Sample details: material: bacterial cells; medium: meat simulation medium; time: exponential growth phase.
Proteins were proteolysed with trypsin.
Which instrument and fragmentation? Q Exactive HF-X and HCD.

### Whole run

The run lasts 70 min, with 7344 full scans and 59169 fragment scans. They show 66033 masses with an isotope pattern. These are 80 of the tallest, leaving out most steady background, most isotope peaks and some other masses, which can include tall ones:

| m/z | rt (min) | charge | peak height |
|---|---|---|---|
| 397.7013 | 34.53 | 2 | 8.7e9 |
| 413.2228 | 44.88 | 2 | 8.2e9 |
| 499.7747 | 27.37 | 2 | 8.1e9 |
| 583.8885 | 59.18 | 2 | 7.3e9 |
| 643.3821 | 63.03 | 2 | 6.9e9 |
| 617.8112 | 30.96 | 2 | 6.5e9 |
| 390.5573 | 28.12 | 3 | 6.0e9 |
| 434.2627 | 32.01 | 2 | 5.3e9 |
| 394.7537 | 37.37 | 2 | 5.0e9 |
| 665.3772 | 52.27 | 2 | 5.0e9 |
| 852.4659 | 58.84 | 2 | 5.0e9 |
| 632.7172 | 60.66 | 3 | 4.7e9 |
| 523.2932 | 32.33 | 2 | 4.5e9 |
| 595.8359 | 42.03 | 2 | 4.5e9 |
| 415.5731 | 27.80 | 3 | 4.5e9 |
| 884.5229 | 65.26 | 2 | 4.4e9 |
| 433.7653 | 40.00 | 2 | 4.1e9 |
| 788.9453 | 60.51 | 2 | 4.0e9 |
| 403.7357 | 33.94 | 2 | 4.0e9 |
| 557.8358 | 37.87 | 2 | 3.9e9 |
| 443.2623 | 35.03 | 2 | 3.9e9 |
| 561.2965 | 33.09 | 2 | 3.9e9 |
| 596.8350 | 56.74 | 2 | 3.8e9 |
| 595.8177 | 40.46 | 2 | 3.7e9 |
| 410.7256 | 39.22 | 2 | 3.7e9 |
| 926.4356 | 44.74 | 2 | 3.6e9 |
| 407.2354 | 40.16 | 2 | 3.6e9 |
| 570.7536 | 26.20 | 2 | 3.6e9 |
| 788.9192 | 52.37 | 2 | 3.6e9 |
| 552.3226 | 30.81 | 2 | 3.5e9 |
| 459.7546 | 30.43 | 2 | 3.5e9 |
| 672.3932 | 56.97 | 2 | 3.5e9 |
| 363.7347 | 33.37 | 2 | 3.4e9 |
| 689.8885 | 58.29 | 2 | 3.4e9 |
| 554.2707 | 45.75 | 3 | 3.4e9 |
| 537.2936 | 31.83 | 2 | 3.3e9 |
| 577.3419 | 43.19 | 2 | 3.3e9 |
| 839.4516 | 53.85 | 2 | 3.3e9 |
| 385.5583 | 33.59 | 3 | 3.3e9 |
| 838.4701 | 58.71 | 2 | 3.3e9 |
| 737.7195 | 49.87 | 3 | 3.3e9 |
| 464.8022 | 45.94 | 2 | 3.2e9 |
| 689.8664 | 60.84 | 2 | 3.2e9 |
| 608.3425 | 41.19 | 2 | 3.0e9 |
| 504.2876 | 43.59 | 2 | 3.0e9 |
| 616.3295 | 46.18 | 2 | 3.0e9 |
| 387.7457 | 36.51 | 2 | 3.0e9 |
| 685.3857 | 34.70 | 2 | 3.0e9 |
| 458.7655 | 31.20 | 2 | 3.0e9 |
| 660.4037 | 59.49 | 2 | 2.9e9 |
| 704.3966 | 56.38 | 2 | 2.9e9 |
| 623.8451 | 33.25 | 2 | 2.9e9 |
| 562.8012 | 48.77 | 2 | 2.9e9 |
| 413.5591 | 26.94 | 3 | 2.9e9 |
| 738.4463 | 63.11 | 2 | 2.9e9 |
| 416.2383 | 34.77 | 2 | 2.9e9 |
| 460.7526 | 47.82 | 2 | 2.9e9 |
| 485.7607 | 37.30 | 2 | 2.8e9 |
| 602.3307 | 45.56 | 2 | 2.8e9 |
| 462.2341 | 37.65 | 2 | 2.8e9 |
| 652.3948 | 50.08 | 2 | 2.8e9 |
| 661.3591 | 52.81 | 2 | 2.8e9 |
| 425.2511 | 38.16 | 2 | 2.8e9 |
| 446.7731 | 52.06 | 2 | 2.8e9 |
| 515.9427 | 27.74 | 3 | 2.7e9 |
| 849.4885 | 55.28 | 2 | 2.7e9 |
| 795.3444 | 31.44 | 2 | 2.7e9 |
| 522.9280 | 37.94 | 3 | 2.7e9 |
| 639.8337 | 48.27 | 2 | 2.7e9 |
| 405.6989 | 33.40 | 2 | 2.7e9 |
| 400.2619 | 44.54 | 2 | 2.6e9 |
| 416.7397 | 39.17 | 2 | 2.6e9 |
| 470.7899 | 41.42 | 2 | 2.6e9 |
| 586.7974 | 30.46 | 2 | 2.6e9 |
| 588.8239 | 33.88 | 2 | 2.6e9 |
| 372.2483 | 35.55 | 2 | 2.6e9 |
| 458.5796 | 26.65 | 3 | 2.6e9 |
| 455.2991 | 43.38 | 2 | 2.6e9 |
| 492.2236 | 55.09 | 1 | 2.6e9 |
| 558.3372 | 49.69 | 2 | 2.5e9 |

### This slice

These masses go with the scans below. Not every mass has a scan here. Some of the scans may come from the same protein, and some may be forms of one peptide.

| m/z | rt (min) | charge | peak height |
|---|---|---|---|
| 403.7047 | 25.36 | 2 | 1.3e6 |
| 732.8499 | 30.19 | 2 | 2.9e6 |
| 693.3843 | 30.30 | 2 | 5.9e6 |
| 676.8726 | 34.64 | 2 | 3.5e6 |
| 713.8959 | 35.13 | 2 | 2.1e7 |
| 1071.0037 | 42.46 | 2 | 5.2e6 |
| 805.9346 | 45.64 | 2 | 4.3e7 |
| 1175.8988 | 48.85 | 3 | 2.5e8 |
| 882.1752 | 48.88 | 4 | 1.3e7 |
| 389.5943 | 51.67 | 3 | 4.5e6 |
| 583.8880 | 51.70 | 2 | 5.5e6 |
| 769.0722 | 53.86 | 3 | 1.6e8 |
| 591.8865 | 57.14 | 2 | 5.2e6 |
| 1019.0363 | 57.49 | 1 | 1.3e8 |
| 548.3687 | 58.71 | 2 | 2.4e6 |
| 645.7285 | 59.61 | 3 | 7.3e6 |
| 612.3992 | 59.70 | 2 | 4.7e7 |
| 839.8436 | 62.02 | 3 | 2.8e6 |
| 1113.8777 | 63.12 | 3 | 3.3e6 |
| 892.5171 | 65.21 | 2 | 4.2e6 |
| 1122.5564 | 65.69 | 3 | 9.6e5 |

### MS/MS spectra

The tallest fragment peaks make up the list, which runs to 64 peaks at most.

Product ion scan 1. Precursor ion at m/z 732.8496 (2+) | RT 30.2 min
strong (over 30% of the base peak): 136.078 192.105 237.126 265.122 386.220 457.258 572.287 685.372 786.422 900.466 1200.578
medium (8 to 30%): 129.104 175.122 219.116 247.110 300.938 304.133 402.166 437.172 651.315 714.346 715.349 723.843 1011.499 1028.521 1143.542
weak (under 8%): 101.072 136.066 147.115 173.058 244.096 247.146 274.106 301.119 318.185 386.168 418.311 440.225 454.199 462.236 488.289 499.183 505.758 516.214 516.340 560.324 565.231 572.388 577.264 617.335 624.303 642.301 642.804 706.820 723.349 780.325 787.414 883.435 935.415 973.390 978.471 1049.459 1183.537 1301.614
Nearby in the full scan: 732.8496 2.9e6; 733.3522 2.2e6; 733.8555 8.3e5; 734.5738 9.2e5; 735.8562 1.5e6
Match: YTGDQNTLDAPNR (99%)
What each peak is: y4 (457.258); y3 (386.220); y5 (572.287); a2 (237.126); y11 (1200.578); imm. Y (136.078); y8 (900.466); y6 (685.372); b2 (265.122); y7 (786.422); y9 (1028.521); y1 (175.122); b4 (437.172); p-18(2+) (723.843); b3-18 (304.133); y9-17 (1011.499); y12(2+) (651.315); int(TGDQ) (402.166); b2-18 (247.110); int(TGD) (274.106); y12-17(2+) (642.804); imm. Q (101.072); y8-17 (883.435); b5 (565.231); int(GDQ) (301.119); int(GD) (173.058); y9-18(2+) (505.758); b7 (780.325); int(DQ) (244.096)

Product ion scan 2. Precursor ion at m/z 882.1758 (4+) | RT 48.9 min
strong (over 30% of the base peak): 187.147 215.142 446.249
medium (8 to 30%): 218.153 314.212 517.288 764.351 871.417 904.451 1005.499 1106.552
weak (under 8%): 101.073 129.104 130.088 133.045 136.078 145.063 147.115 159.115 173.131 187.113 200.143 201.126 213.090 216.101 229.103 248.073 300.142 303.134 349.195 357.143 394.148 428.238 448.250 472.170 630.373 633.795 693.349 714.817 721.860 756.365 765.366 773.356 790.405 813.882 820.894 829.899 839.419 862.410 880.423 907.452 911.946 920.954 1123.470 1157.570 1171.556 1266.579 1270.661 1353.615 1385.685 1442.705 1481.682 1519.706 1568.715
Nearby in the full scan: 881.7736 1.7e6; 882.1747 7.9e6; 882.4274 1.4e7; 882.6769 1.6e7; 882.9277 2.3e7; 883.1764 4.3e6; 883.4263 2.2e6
Match: TIVYNVNHSELDGSETVVSGASC(+57.02)TTNC(+57.02)LAPMAK (99%)
What each peak is: y4 (446.249); a2 (187.147); b2 (215.142); y5 (517.288); b16-18(2+) (871.417); y2 (218.153); b3 (314.212); y10 (1106.552); y9 (1005.499); y8 (904.451); y1 (147.115); b16(2+) (880.423); b17-18(2+) (920.954); y7 (790.405); y6 (630.373); y12 (1353.615); b10 (1157.570); y11 (1266.579); b11 (1270.661); int(APM) (300.142); b15-18(2+) (820.894); b12 (1385.685); y3 (349.195); y1-17 (130.088); y2-17 (201.126); imm. C(cam) (133.045); b14-18(2+) (756.365); int(PM) (229.103); int(TN) (216.101); y15 (1568.715); b13(2+) (721.860); y14 (1481.682); b15(2+) (829.899); y1-18 (129.104); b12(2+) (693.349); y4-18 (428.238); y2-18 (200.143); int(SGAS) (303.134); int(GS) (145.063); y11(2+) (633.795); int(SC(+57.02)) (248.073); b13 (1442.705); imm. Y (136.078)

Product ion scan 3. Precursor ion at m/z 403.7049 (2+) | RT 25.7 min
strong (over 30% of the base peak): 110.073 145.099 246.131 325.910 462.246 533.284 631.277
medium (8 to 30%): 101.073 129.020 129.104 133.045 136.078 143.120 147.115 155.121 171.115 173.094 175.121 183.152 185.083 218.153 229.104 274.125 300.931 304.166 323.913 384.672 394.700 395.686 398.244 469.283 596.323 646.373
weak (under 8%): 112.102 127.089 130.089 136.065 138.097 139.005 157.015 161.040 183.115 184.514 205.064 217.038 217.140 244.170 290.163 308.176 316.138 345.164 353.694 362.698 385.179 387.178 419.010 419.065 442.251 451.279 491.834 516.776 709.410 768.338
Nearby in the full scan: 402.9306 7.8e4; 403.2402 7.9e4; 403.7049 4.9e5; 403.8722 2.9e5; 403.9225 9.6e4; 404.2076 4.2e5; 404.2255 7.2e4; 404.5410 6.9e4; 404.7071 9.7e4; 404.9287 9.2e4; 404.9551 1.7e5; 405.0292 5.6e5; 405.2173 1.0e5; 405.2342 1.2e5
Match: C(+57.02)LAPM(+15.99)AK (90%)
What each peak is: a2 (246.131); y5 (533.284); y4 (462.246); y5-64 (469.283); y1-18 (129.104); a1 (133.045); b2 (274.125); y4-64 (398.244); y1 (147.115); p-18(2+) (394.700); y6 (646.373); y2 (218.153); b3 (345.164); int(APM(+15.99)) (316.138); int(APM(+15.99)A) (387.178); y1-17 (130.089)

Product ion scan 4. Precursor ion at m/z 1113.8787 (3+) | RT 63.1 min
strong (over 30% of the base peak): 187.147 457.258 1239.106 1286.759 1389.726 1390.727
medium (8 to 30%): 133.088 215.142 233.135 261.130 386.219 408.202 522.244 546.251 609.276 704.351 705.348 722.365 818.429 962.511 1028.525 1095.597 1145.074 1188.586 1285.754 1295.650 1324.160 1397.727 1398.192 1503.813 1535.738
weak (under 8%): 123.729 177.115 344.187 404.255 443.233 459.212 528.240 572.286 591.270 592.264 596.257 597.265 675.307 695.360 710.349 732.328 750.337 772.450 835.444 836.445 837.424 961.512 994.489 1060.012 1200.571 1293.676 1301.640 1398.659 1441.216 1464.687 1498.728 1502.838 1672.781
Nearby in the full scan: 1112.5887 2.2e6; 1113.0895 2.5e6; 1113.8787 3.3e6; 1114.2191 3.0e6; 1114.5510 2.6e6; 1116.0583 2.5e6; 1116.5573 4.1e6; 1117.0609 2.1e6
Against scan 1, the neutral mass is about 1874.93 Da heavier. The peaks in common include scan 1's y3, y4, y5, y9 and y11.
Match: TLEDSFGITSGLMTTIHAYTGDQNTLDAPNR (99%)
What each peak is: a2 (187.147); y23(2+) (1239.106); y4 (457.258); b2 (215.142); y25(2+) (1324.160); y22(2+) (1188.586); y24(2+) (1295.650); y21(2+) (1145.074); y3 (386.219); y9 (1028.525); y14 (1535.738); b5 (546.251); y28(2+) (1498.728); y15 (1672.781); y13 (1464.687); b3 (344.187); b7 (750.337); b4 (459.212); y11 (1200.571); b6-18 (675.307); y27(2+) (1441.216); b7-18 (732.328); y12 (1301.640); y19(2+) (1060.012); y5 (572.286); y18(2+) (994.489); b5-18 (528.240)
Looks chimeric with: M(+15.99)IFNSILPPSFPYLNEPTK (2+, m/z 1112.59): b2 (261.130); b3 (408.202); b4 (522.244); b5 (609.276); b6 (722.365); b7 (835.444); y8 (961.512); y12 (1389.726)

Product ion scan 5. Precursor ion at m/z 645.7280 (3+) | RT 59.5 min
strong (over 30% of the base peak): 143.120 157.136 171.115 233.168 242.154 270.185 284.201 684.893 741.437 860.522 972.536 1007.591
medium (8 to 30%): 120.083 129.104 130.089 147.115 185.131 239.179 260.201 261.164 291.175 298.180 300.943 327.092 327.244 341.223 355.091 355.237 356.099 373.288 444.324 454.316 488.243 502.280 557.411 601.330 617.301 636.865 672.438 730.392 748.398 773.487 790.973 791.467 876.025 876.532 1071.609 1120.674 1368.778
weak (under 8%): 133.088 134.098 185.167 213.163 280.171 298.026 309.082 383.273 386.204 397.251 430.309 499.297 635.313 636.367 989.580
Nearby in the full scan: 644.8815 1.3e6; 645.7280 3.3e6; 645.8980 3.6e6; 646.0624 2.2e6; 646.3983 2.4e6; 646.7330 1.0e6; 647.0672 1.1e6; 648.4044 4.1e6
Match: AIGLVLPSLVGK(+57.02)LDGAAQR (75%); else anything else (25%)
What each peak is: y13(2+) (684.893); a2 (157.136); int(IGL) (284.201); y14(2+) (741.437); int(GLV) (270.185); b3 (242.154); y9 (972.536); b2 (185.131); y13 (1368.778); a4 (327.244); y5 (502.280); b4 (355.237); y7 (730.392); y10 (1071.609); y17(2+) M+1 (876.532); int(LPS) (298.180); y15(2+) (790.973); y12(2+) M+1 (636.865); y17(2+) (876.025); int(VLPS) (397.251); y12(2+) (636.367); int(LPS-18) (280.171); int(IGLV) (383.273)

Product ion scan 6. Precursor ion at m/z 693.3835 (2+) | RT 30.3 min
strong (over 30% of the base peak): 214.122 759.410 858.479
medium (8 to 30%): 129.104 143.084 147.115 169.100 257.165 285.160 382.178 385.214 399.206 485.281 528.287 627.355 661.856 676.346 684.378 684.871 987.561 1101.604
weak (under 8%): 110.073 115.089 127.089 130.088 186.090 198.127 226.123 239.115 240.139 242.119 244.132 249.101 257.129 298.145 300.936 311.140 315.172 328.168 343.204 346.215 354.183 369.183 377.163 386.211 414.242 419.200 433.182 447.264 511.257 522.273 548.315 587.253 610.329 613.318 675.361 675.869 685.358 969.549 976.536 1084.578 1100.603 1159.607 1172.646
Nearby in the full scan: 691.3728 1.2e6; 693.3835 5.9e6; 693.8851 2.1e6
Match: unidentified

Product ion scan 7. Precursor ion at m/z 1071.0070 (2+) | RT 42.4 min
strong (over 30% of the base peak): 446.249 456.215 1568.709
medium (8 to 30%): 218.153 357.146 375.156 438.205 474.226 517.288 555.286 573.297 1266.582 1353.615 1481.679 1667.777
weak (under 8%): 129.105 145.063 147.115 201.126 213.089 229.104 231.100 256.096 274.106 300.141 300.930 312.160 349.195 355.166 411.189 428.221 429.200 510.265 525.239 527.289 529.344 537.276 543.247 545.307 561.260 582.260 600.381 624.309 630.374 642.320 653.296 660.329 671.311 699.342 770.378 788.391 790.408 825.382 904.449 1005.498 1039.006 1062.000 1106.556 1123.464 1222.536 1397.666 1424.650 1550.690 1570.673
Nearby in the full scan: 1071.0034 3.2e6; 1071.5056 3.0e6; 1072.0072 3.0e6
Relative to scan 2, the neutral mass is about 1384.67 Da lighter. The peaks in common include scan 2's y7, y8, y9, y10, y11, y12, y14 and y15.
Match: GSETVVSGASC(+57.02)TTNC(+57.02)LAPMAK (99%)
What each peak is: y4 (446.249); b5-18 (456.215); y15 (1568.709); y12 (1353.615); y14 (1481.679); y5 (517.288); b5 (474.226); b4-18 (357.146); y16 (1667.777); b6-18 (555.286); b4 (375.156); y2 (218.153); y11 (1266.582); b6 (573.297); y10 (1106.556); y13 (1424.650); y9 (1005.498); y7 (790.408); b9-18 (770.378); b8-18 (699.342); y8 (904.449); b7-18 (642.320); y1 (147.115); b7 (660.329); y2-17 (201.126); b9 (788.391); y6 (630.374); b3-18 (256.096); int(APM) (300.141); y3 (349.195); int(ET-18) (213.089); p-18(2+) (1062.000); b3 (274.106); b2 (145.063); y1-18 (129.105); int(ET) (231.100); y15-18 (1550.690); int(PM) (229.104); y16-18(2+) (825.382)

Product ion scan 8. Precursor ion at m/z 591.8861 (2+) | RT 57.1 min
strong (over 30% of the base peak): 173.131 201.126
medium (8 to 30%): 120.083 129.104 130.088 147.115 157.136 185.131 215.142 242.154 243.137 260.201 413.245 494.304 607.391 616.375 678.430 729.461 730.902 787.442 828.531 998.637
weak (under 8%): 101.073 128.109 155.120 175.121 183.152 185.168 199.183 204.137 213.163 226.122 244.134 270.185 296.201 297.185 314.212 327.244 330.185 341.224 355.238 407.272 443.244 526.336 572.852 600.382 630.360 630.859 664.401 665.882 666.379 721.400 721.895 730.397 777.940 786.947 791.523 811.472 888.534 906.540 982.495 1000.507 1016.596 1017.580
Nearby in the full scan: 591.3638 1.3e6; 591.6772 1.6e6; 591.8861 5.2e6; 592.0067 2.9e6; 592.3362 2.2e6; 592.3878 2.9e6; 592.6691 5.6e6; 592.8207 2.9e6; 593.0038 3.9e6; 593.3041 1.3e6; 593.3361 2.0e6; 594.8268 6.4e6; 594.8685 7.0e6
Match: AIGLVLP(+15.99)SLVGK (70%); else anything else (30%)
What each peak is: a2 (157.136); y1-18 (129.104); y1 (147.115); y6 (616.375); b2 (185.131); b3 (242.154); y10 (998.637); int(VLP(+15.99)S) (413.245); y7 (729.461); y8 (828.531); y1-17 (130.088); a4 (327.244); int(GLV) (270.185); y2 (204.137); b4 (355.238)

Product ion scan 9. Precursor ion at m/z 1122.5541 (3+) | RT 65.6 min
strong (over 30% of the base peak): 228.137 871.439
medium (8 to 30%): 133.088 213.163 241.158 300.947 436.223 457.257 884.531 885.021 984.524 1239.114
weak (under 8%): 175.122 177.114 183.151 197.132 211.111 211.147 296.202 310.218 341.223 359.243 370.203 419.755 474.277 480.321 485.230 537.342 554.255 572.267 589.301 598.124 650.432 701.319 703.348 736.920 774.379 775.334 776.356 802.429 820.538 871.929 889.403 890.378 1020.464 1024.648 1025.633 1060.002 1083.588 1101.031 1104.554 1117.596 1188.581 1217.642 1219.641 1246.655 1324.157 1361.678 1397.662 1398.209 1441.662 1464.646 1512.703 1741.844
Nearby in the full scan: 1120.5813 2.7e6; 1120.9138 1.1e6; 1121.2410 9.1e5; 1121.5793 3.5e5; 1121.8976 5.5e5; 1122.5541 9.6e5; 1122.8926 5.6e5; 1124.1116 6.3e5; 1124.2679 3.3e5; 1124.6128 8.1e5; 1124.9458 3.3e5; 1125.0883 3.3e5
Match: (+26.02)-TLEDSFGITSGLMTTIHAYTGDQNTLDAPNR (40%); else anything else (60%)
What each peak is: b8-18 (871.439); a2 (213.163); y23(2+) (1239.114); b2 (241.158); y4 (457.257); b7 (776.356); y25(2+) (1324.157); y1 (175.122); b5-18 (554.255); b4 (485.230); b26(2+) (1397.662); y19(2+) (1060.002); b6-18 (701.319); y22(2+) (1188.581); b3 (370.203); b5 (572.267)

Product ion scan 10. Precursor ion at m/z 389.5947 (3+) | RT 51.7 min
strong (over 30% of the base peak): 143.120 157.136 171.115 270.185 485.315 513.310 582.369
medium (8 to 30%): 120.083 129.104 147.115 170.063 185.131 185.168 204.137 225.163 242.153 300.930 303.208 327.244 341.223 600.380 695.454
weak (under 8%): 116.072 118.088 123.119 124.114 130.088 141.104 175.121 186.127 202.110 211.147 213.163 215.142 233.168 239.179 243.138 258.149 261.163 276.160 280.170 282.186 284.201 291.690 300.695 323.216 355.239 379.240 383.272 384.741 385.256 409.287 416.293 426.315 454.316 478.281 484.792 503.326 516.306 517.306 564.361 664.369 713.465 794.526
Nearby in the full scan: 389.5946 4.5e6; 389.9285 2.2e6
Match: AIGLVLPSLVGK (99%)
What each peak is: a2 (157.136); int(GLV) (270.185); y6-18 (582.369); int(IG) (171.115); y5-18 (485.315); int(IG-28) (143.120); y6 (600.380); b2 (185.131); y1 (147.115); int(LV-28) (185.168); y2 (204.137); y7-18 (695.454); b3 (242.153); y1-18 (129.104); y3 (303.208); a4 (327.244); b4 (355.239); y7 (713.465); int(LV) (213.163); y8-18 (794.526); y1-17 (130.088); y5 (503.326); int(IGL) (284.201); y4 (416.293); y2-18 (186.127); y6(2+) (300.695); int(IGLV) (383.272); int(LP) (211.147); y6-18(2+) (291.690)

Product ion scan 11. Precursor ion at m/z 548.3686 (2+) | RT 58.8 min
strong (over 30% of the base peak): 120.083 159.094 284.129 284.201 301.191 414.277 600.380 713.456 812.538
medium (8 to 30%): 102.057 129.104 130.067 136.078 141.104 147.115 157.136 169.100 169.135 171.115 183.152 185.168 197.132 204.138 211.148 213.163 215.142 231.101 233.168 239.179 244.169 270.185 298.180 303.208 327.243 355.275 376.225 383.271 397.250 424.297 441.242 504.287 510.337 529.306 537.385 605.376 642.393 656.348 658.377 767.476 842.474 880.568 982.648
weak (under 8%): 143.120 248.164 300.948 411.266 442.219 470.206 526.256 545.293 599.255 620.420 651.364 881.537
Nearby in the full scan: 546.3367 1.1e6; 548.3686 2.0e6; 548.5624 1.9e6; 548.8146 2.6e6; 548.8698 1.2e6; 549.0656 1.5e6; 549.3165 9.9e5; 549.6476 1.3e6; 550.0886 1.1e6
Relative to scan 10, this peptide measures about 71.04 Da lighter. The peaks in common include scan 10's y1, y2, y3 and y6. Shifted by that mass: scan 10's b3 to 171.115 (b2 here), b4 to 284.201 (b3 here).
Match: IGLVLPSLVGK (99%)
What each peak is: y6 (600.380); b3 (284.201); y8 (812.538); y10 (982.648); int(GLV) (270.185); b4 (383.271); b2 (171.115); a4 (355.275); y1-18 (129.104); y1 (147.115); y2 (204.138); int(LPS) (298.180); int(VLPS) (397.250); y3 (303.208); a2 (143.120); int(LPSL) (411.266)

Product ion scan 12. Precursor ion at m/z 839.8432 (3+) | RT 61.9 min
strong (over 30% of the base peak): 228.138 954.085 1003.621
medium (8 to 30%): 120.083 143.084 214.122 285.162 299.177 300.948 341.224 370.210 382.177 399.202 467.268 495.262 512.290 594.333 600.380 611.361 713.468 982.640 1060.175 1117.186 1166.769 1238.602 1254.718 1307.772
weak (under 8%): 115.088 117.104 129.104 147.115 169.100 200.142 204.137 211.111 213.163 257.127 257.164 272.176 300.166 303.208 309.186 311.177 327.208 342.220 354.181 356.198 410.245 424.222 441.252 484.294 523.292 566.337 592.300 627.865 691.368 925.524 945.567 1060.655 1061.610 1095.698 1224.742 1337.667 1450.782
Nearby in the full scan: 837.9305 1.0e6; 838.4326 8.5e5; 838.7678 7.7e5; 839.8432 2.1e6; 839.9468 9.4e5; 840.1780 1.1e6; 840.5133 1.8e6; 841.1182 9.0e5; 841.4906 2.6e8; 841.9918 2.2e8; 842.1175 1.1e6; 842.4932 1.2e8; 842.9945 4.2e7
Relative to scan 10, the neutral mass is about 1350.75 Da heavier. The peaks in common include scan 10's y1, y2, y3, y6 and y7.
Match: AAAANIVPNTTGAAKAIGLVLPSLVGK (99%)
What each peak is: y20(2+) (954.085); y21(2+) (1003.621); int(NI) (228.138); b3 (214.122); y6 (600.380); b5-17 (382.177); b6-17 (495.262); b6 (512.290); b2 (143.084); b5 (399.202); y10 (982.640); y23(2+) (1117.186); b4 (285.162); b7 (611.361); b7-17 (594.333); y12 (1166.769); y7 (713.468); int(ANI) (299.177); int(AAN) (257.127); y2 (204.137); y1 (147.115); y3 (303.208); int(AAKA) (342.220); a2 (115.088); int(NIV) (327.208); y1-18 (129.104); int(AK) (200.142); int(VPN) (311.177); a6 (484.294); int(IV) (213.163); y20-17(2+) (945.567); a4 (257.164)

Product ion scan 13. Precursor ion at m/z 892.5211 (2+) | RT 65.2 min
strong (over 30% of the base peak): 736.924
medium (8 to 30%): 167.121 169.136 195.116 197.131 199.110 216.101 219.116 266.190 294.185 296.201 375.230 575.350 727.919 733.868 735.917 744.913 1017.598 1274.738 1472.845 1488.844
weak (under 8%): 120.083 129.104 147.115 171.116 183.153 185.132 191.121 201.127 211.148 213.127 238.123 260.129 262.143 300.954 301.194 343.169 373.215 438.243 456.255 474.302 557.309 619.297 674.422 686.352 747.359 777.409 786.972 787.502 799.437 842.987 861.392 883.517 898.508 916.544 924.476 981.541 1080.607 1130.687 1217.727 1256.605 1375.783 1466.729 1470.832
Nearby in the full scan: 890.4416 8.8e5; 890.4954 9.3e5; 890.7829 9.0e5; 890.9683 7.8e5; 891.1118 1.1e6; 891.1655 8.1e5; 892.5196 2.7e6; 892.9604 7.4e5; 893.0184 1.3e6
Match: VP(+15.99)VPTGSLTELVTVLDK (40%); else VPVP(+15.99)TGSLTELVTVLDK (30%); else anything else (30%)
What each peak is, taking the likeliest candidate: y14(2+) (736.924); int(VP) (197.131); y14 (1472.845); y14-18(2+) (727.919); b2-18 (195.116); y9 (1017.598); y5 (575.350); b3-18 (294.185); int(PT) (199.110); int(VP-28) (169.136); y12 (1274.738); y3 (375.230); y1 (147.115); b2 (213.127); y10 (1130.687); y2 (262.143); int(PT-28) (171.116); y13 (1375.783); y6 (674.422); int(PTGS) (343.169); y7 (787.502); y16(2+) (842.987); y8 (916.544); p-18(2+) (883.517); int(SL) (201.127); y11 (1217.727); int(PTGSL) (456.255); y4 (474.302); a2 (185.132); y1-18 (129.104)

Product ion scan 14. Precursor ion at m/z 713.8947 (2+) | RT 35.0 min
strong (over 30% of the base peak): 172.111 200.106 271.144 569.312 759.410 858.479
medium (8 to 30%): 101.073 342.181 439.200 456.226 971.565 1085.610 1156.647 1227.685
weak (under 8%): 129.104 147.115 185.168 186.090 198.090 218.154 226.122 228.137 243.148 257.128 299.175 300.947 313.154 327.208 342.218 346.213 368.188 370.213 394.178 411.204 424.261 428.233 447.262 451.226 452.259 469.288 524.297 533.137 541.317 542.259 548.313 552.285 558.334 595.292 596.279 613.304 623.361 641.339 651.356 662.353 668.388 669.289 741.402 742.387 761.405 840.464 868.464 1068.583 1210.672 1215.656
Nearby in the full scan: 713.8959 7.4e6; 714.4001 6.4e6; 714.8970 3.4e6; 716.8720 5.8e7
Match: (+57.02)-AAAANIVPNTTGAAK (65%); else anything else (35%)
What each peak is: y8 (759.410); b2 (200.106); b3 (271.144); y9 (858.479); a2 (172.111); b6 (569.312); b5 (456.226); a1 (101.073); b4 (342.181); y11 (1085.610); y10 (971.565); y12 (1156.647); y13 (1227.685); b5-17 (439.200); int(AAN) (257.128); int(AANI) (370.213); b6-17 (552.285); y4 (346.213); y6 (548.313); y5 (447.262); y8-18 (741.402); int(ANI) (299.175); y8-17 (742.387); a3 (243.148); a5 (428.233); y7 (662.353); int(AN) (186.090); a6 (541.317); y1 (147.115); y11-17 (1068.583); y1-18 (129.104); b7 (668.388); y9-18 (840.464); int(PNT) (313.154); y2 (218.154); int(NI) (228.137); b7-17 (651.356); int(NIV) (327.208); int(NIVP) (424.261)

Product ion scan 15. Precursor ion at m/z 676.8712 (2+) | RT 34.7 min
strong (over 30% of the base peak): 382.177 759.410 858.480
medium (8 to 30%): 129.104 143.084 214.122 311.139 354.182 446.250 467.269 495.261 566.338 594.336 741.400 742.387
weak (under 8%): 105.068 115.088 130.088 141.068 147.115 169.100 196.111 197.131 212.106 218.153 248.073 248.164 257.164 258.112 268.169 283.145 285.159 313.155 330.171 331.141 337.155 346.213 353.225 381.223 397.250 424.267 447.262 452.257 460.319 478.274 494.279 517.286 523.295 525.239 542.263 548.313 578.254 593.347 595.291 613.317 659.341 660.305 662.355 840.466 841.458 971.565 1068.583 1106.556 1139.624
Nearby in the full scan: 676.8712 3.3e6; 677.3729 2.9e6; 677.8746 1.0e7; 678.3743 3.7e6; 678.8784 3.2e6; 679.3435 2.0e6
Against scan 12, this peptide measures about 1164.78 Da lighter. Recurring here: that scan's b2, b3, b4 and y1.
Match: AAAAN(-17.03)IVPNTTGAAK (90%)
What each peak is: y8 (759.410); b5 (382.177); y9 (858.480); b6 (495.261); int(AAAN(-17.03)) (311.139); a5 (354.182); b3 (214.122); b2 (143.084); a6 (467.269); y8-17 (742.387); y1-18 (129.104); y8-18 (741.400); a7 (566.338); b7 (594.336); y1 (147.115); a2 (115.088); y4 (346.213); y2 (218.153); y5 (447.262); y6 (548.313); y9-17 (841.458); y11 (1068.583); int(VP) (197.131); y10 (971.565); int(PNTTGA) (542.263); int(PNT) (313.155); y12 (1139.624); b4 (285.159); y9-18 (840.466); b3-18 (196.111); y7 (662.355); int(PN) (212.106); y1-17 (130.088); a4 (257.164)

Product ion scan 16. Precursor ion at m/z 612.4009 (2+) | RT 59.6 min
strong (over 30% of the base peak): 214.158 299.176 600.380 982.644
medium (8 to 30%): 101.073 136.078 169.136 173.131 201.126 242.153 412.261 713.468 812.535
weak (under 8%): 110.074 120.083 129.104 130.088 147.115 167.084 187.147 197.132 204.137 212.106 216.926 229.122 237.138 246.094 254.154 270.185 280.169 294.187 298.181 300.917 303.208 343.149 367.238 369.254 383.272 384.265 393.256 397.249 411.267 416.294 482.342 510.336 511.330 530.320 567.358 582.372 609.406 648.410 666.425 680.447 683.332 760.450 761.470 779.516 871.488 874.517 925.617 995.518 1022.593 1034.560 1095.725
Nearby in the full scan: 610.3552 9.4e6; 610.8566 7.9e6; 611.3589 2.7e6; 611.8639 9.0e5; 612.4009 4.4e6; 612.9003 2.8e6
Compared with scan 10, the neutral mass is about 57.02 Da heavier. The peaks in common include scan 10's y1, y2, y3, y4, y6 and y7. Moved by the same mass: that scan's b2 to 242.153, b3 to 299.176, b4 to 412.261.
Match: (+57.02)-AIGLVLPSLVGK (85%); else anything else (15%)
What each peak is: a2 (214.158); y10 (982.644); y6 (600.380); b3 (299.176); a1 (101.073); b2 (242.153); y7 (713.468); y8 (812.535); b4 (412.261); int(SL) (201.126); int(SL-28) (173.131); int(GLV) (270.185); int(VLPS) (397.249); y2 (204.137); b5 (511.330); int(LPS) (298.181); y3 (303.208); y9 (925.617); int(IGLV) (383.272); y1-18 (129.104); y1 (147.115); a4 (384.265); y1-17 (130.088); y4 (416.294); int(LPS-18) (280.169); y6-18 (582.372); y11 (1095.725); int(LPSL) (411.267)

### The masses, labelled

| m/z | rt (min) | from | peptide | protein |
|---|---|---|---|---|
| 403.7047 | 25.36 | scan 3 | C(+57.02)LAPM(+15.99)AK | gap |
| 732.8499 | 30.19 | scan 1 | YTGDQNTLDAPNR | gap |
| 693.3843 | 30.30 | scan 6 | unknown | - |
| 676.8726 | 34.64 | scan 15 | AAAAN(-17.03)IVPNTTGAAK | gap |
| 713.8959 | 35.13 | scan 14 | (+57.02)-AAAANIVPNTTGAAK (uncertain) | gap, if the peptide is right |
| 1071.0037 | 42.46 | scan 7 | GSETVVSGASC(+57.02)TTNC(+57.02)LAPMAK | gap |
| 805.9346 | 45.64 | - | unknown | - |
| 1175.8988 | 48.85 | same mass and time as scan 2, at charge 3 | TIVYNVNHSELDGSETVVSGASC(+57.02)TTNC(+57.02)LAPMAK | gap |
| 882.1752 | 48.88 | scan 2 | TIVYNVNHSELDGSETVVSGASC(+57.02)TTNC(+57.02)LAPMAK | gap |
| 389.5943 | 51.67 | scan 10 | AIGLVLPSLVGK | gap |
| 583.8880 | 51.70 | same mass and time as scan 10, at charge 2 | AIGLVLPSLVGK | gap |
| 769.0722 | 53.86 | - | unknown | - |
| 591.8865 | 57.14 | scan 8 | AIGLVLP(+15.99)SLVGK (uncertain) | gap, if the peptide is right |
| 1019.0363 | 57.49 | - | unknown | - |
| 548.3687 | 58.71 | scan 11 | IGLVLPSLVGK | gap |
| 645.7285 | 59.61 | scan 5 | AIGLVLPSLVGK(+57.02)LDGAAQR (uncertain) | gap, if the peptide is right |
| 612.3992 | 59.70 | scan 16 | (+57.02)-AIGLVLPSLVGK | gap |
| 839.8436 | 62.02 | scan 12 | AAAANIVPNTTGAAKAIGLVLPSLVGK | gap |
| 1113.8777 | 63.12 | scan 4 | TLEDSFGITSGLMTTIHAYTGDQNTLDAPNR | gap |
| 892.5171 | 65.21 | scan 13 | VP(+15.99)VPTGSLTELVTVLDK (only a guess) | gap, if the peptide is right |
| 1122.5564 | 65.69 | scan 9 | (+26.02)-TLEDSFGITSGLMTTIHAYTGDQNTLDAPNR (only a guess) | gap, if the peptide is right |

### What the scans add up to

- Scans 1, 2, 3, 4, 7, 10, 11, 12, 15 and 16: 9 peptides of Glyceraldehyde-3-phosphate dehydrogenase (gap, A0A1D2K175). These scans cover residues 129-192 and 201-227 of its 338 residues. Scans 5, 8, 9, 13 and 14 may belong here too.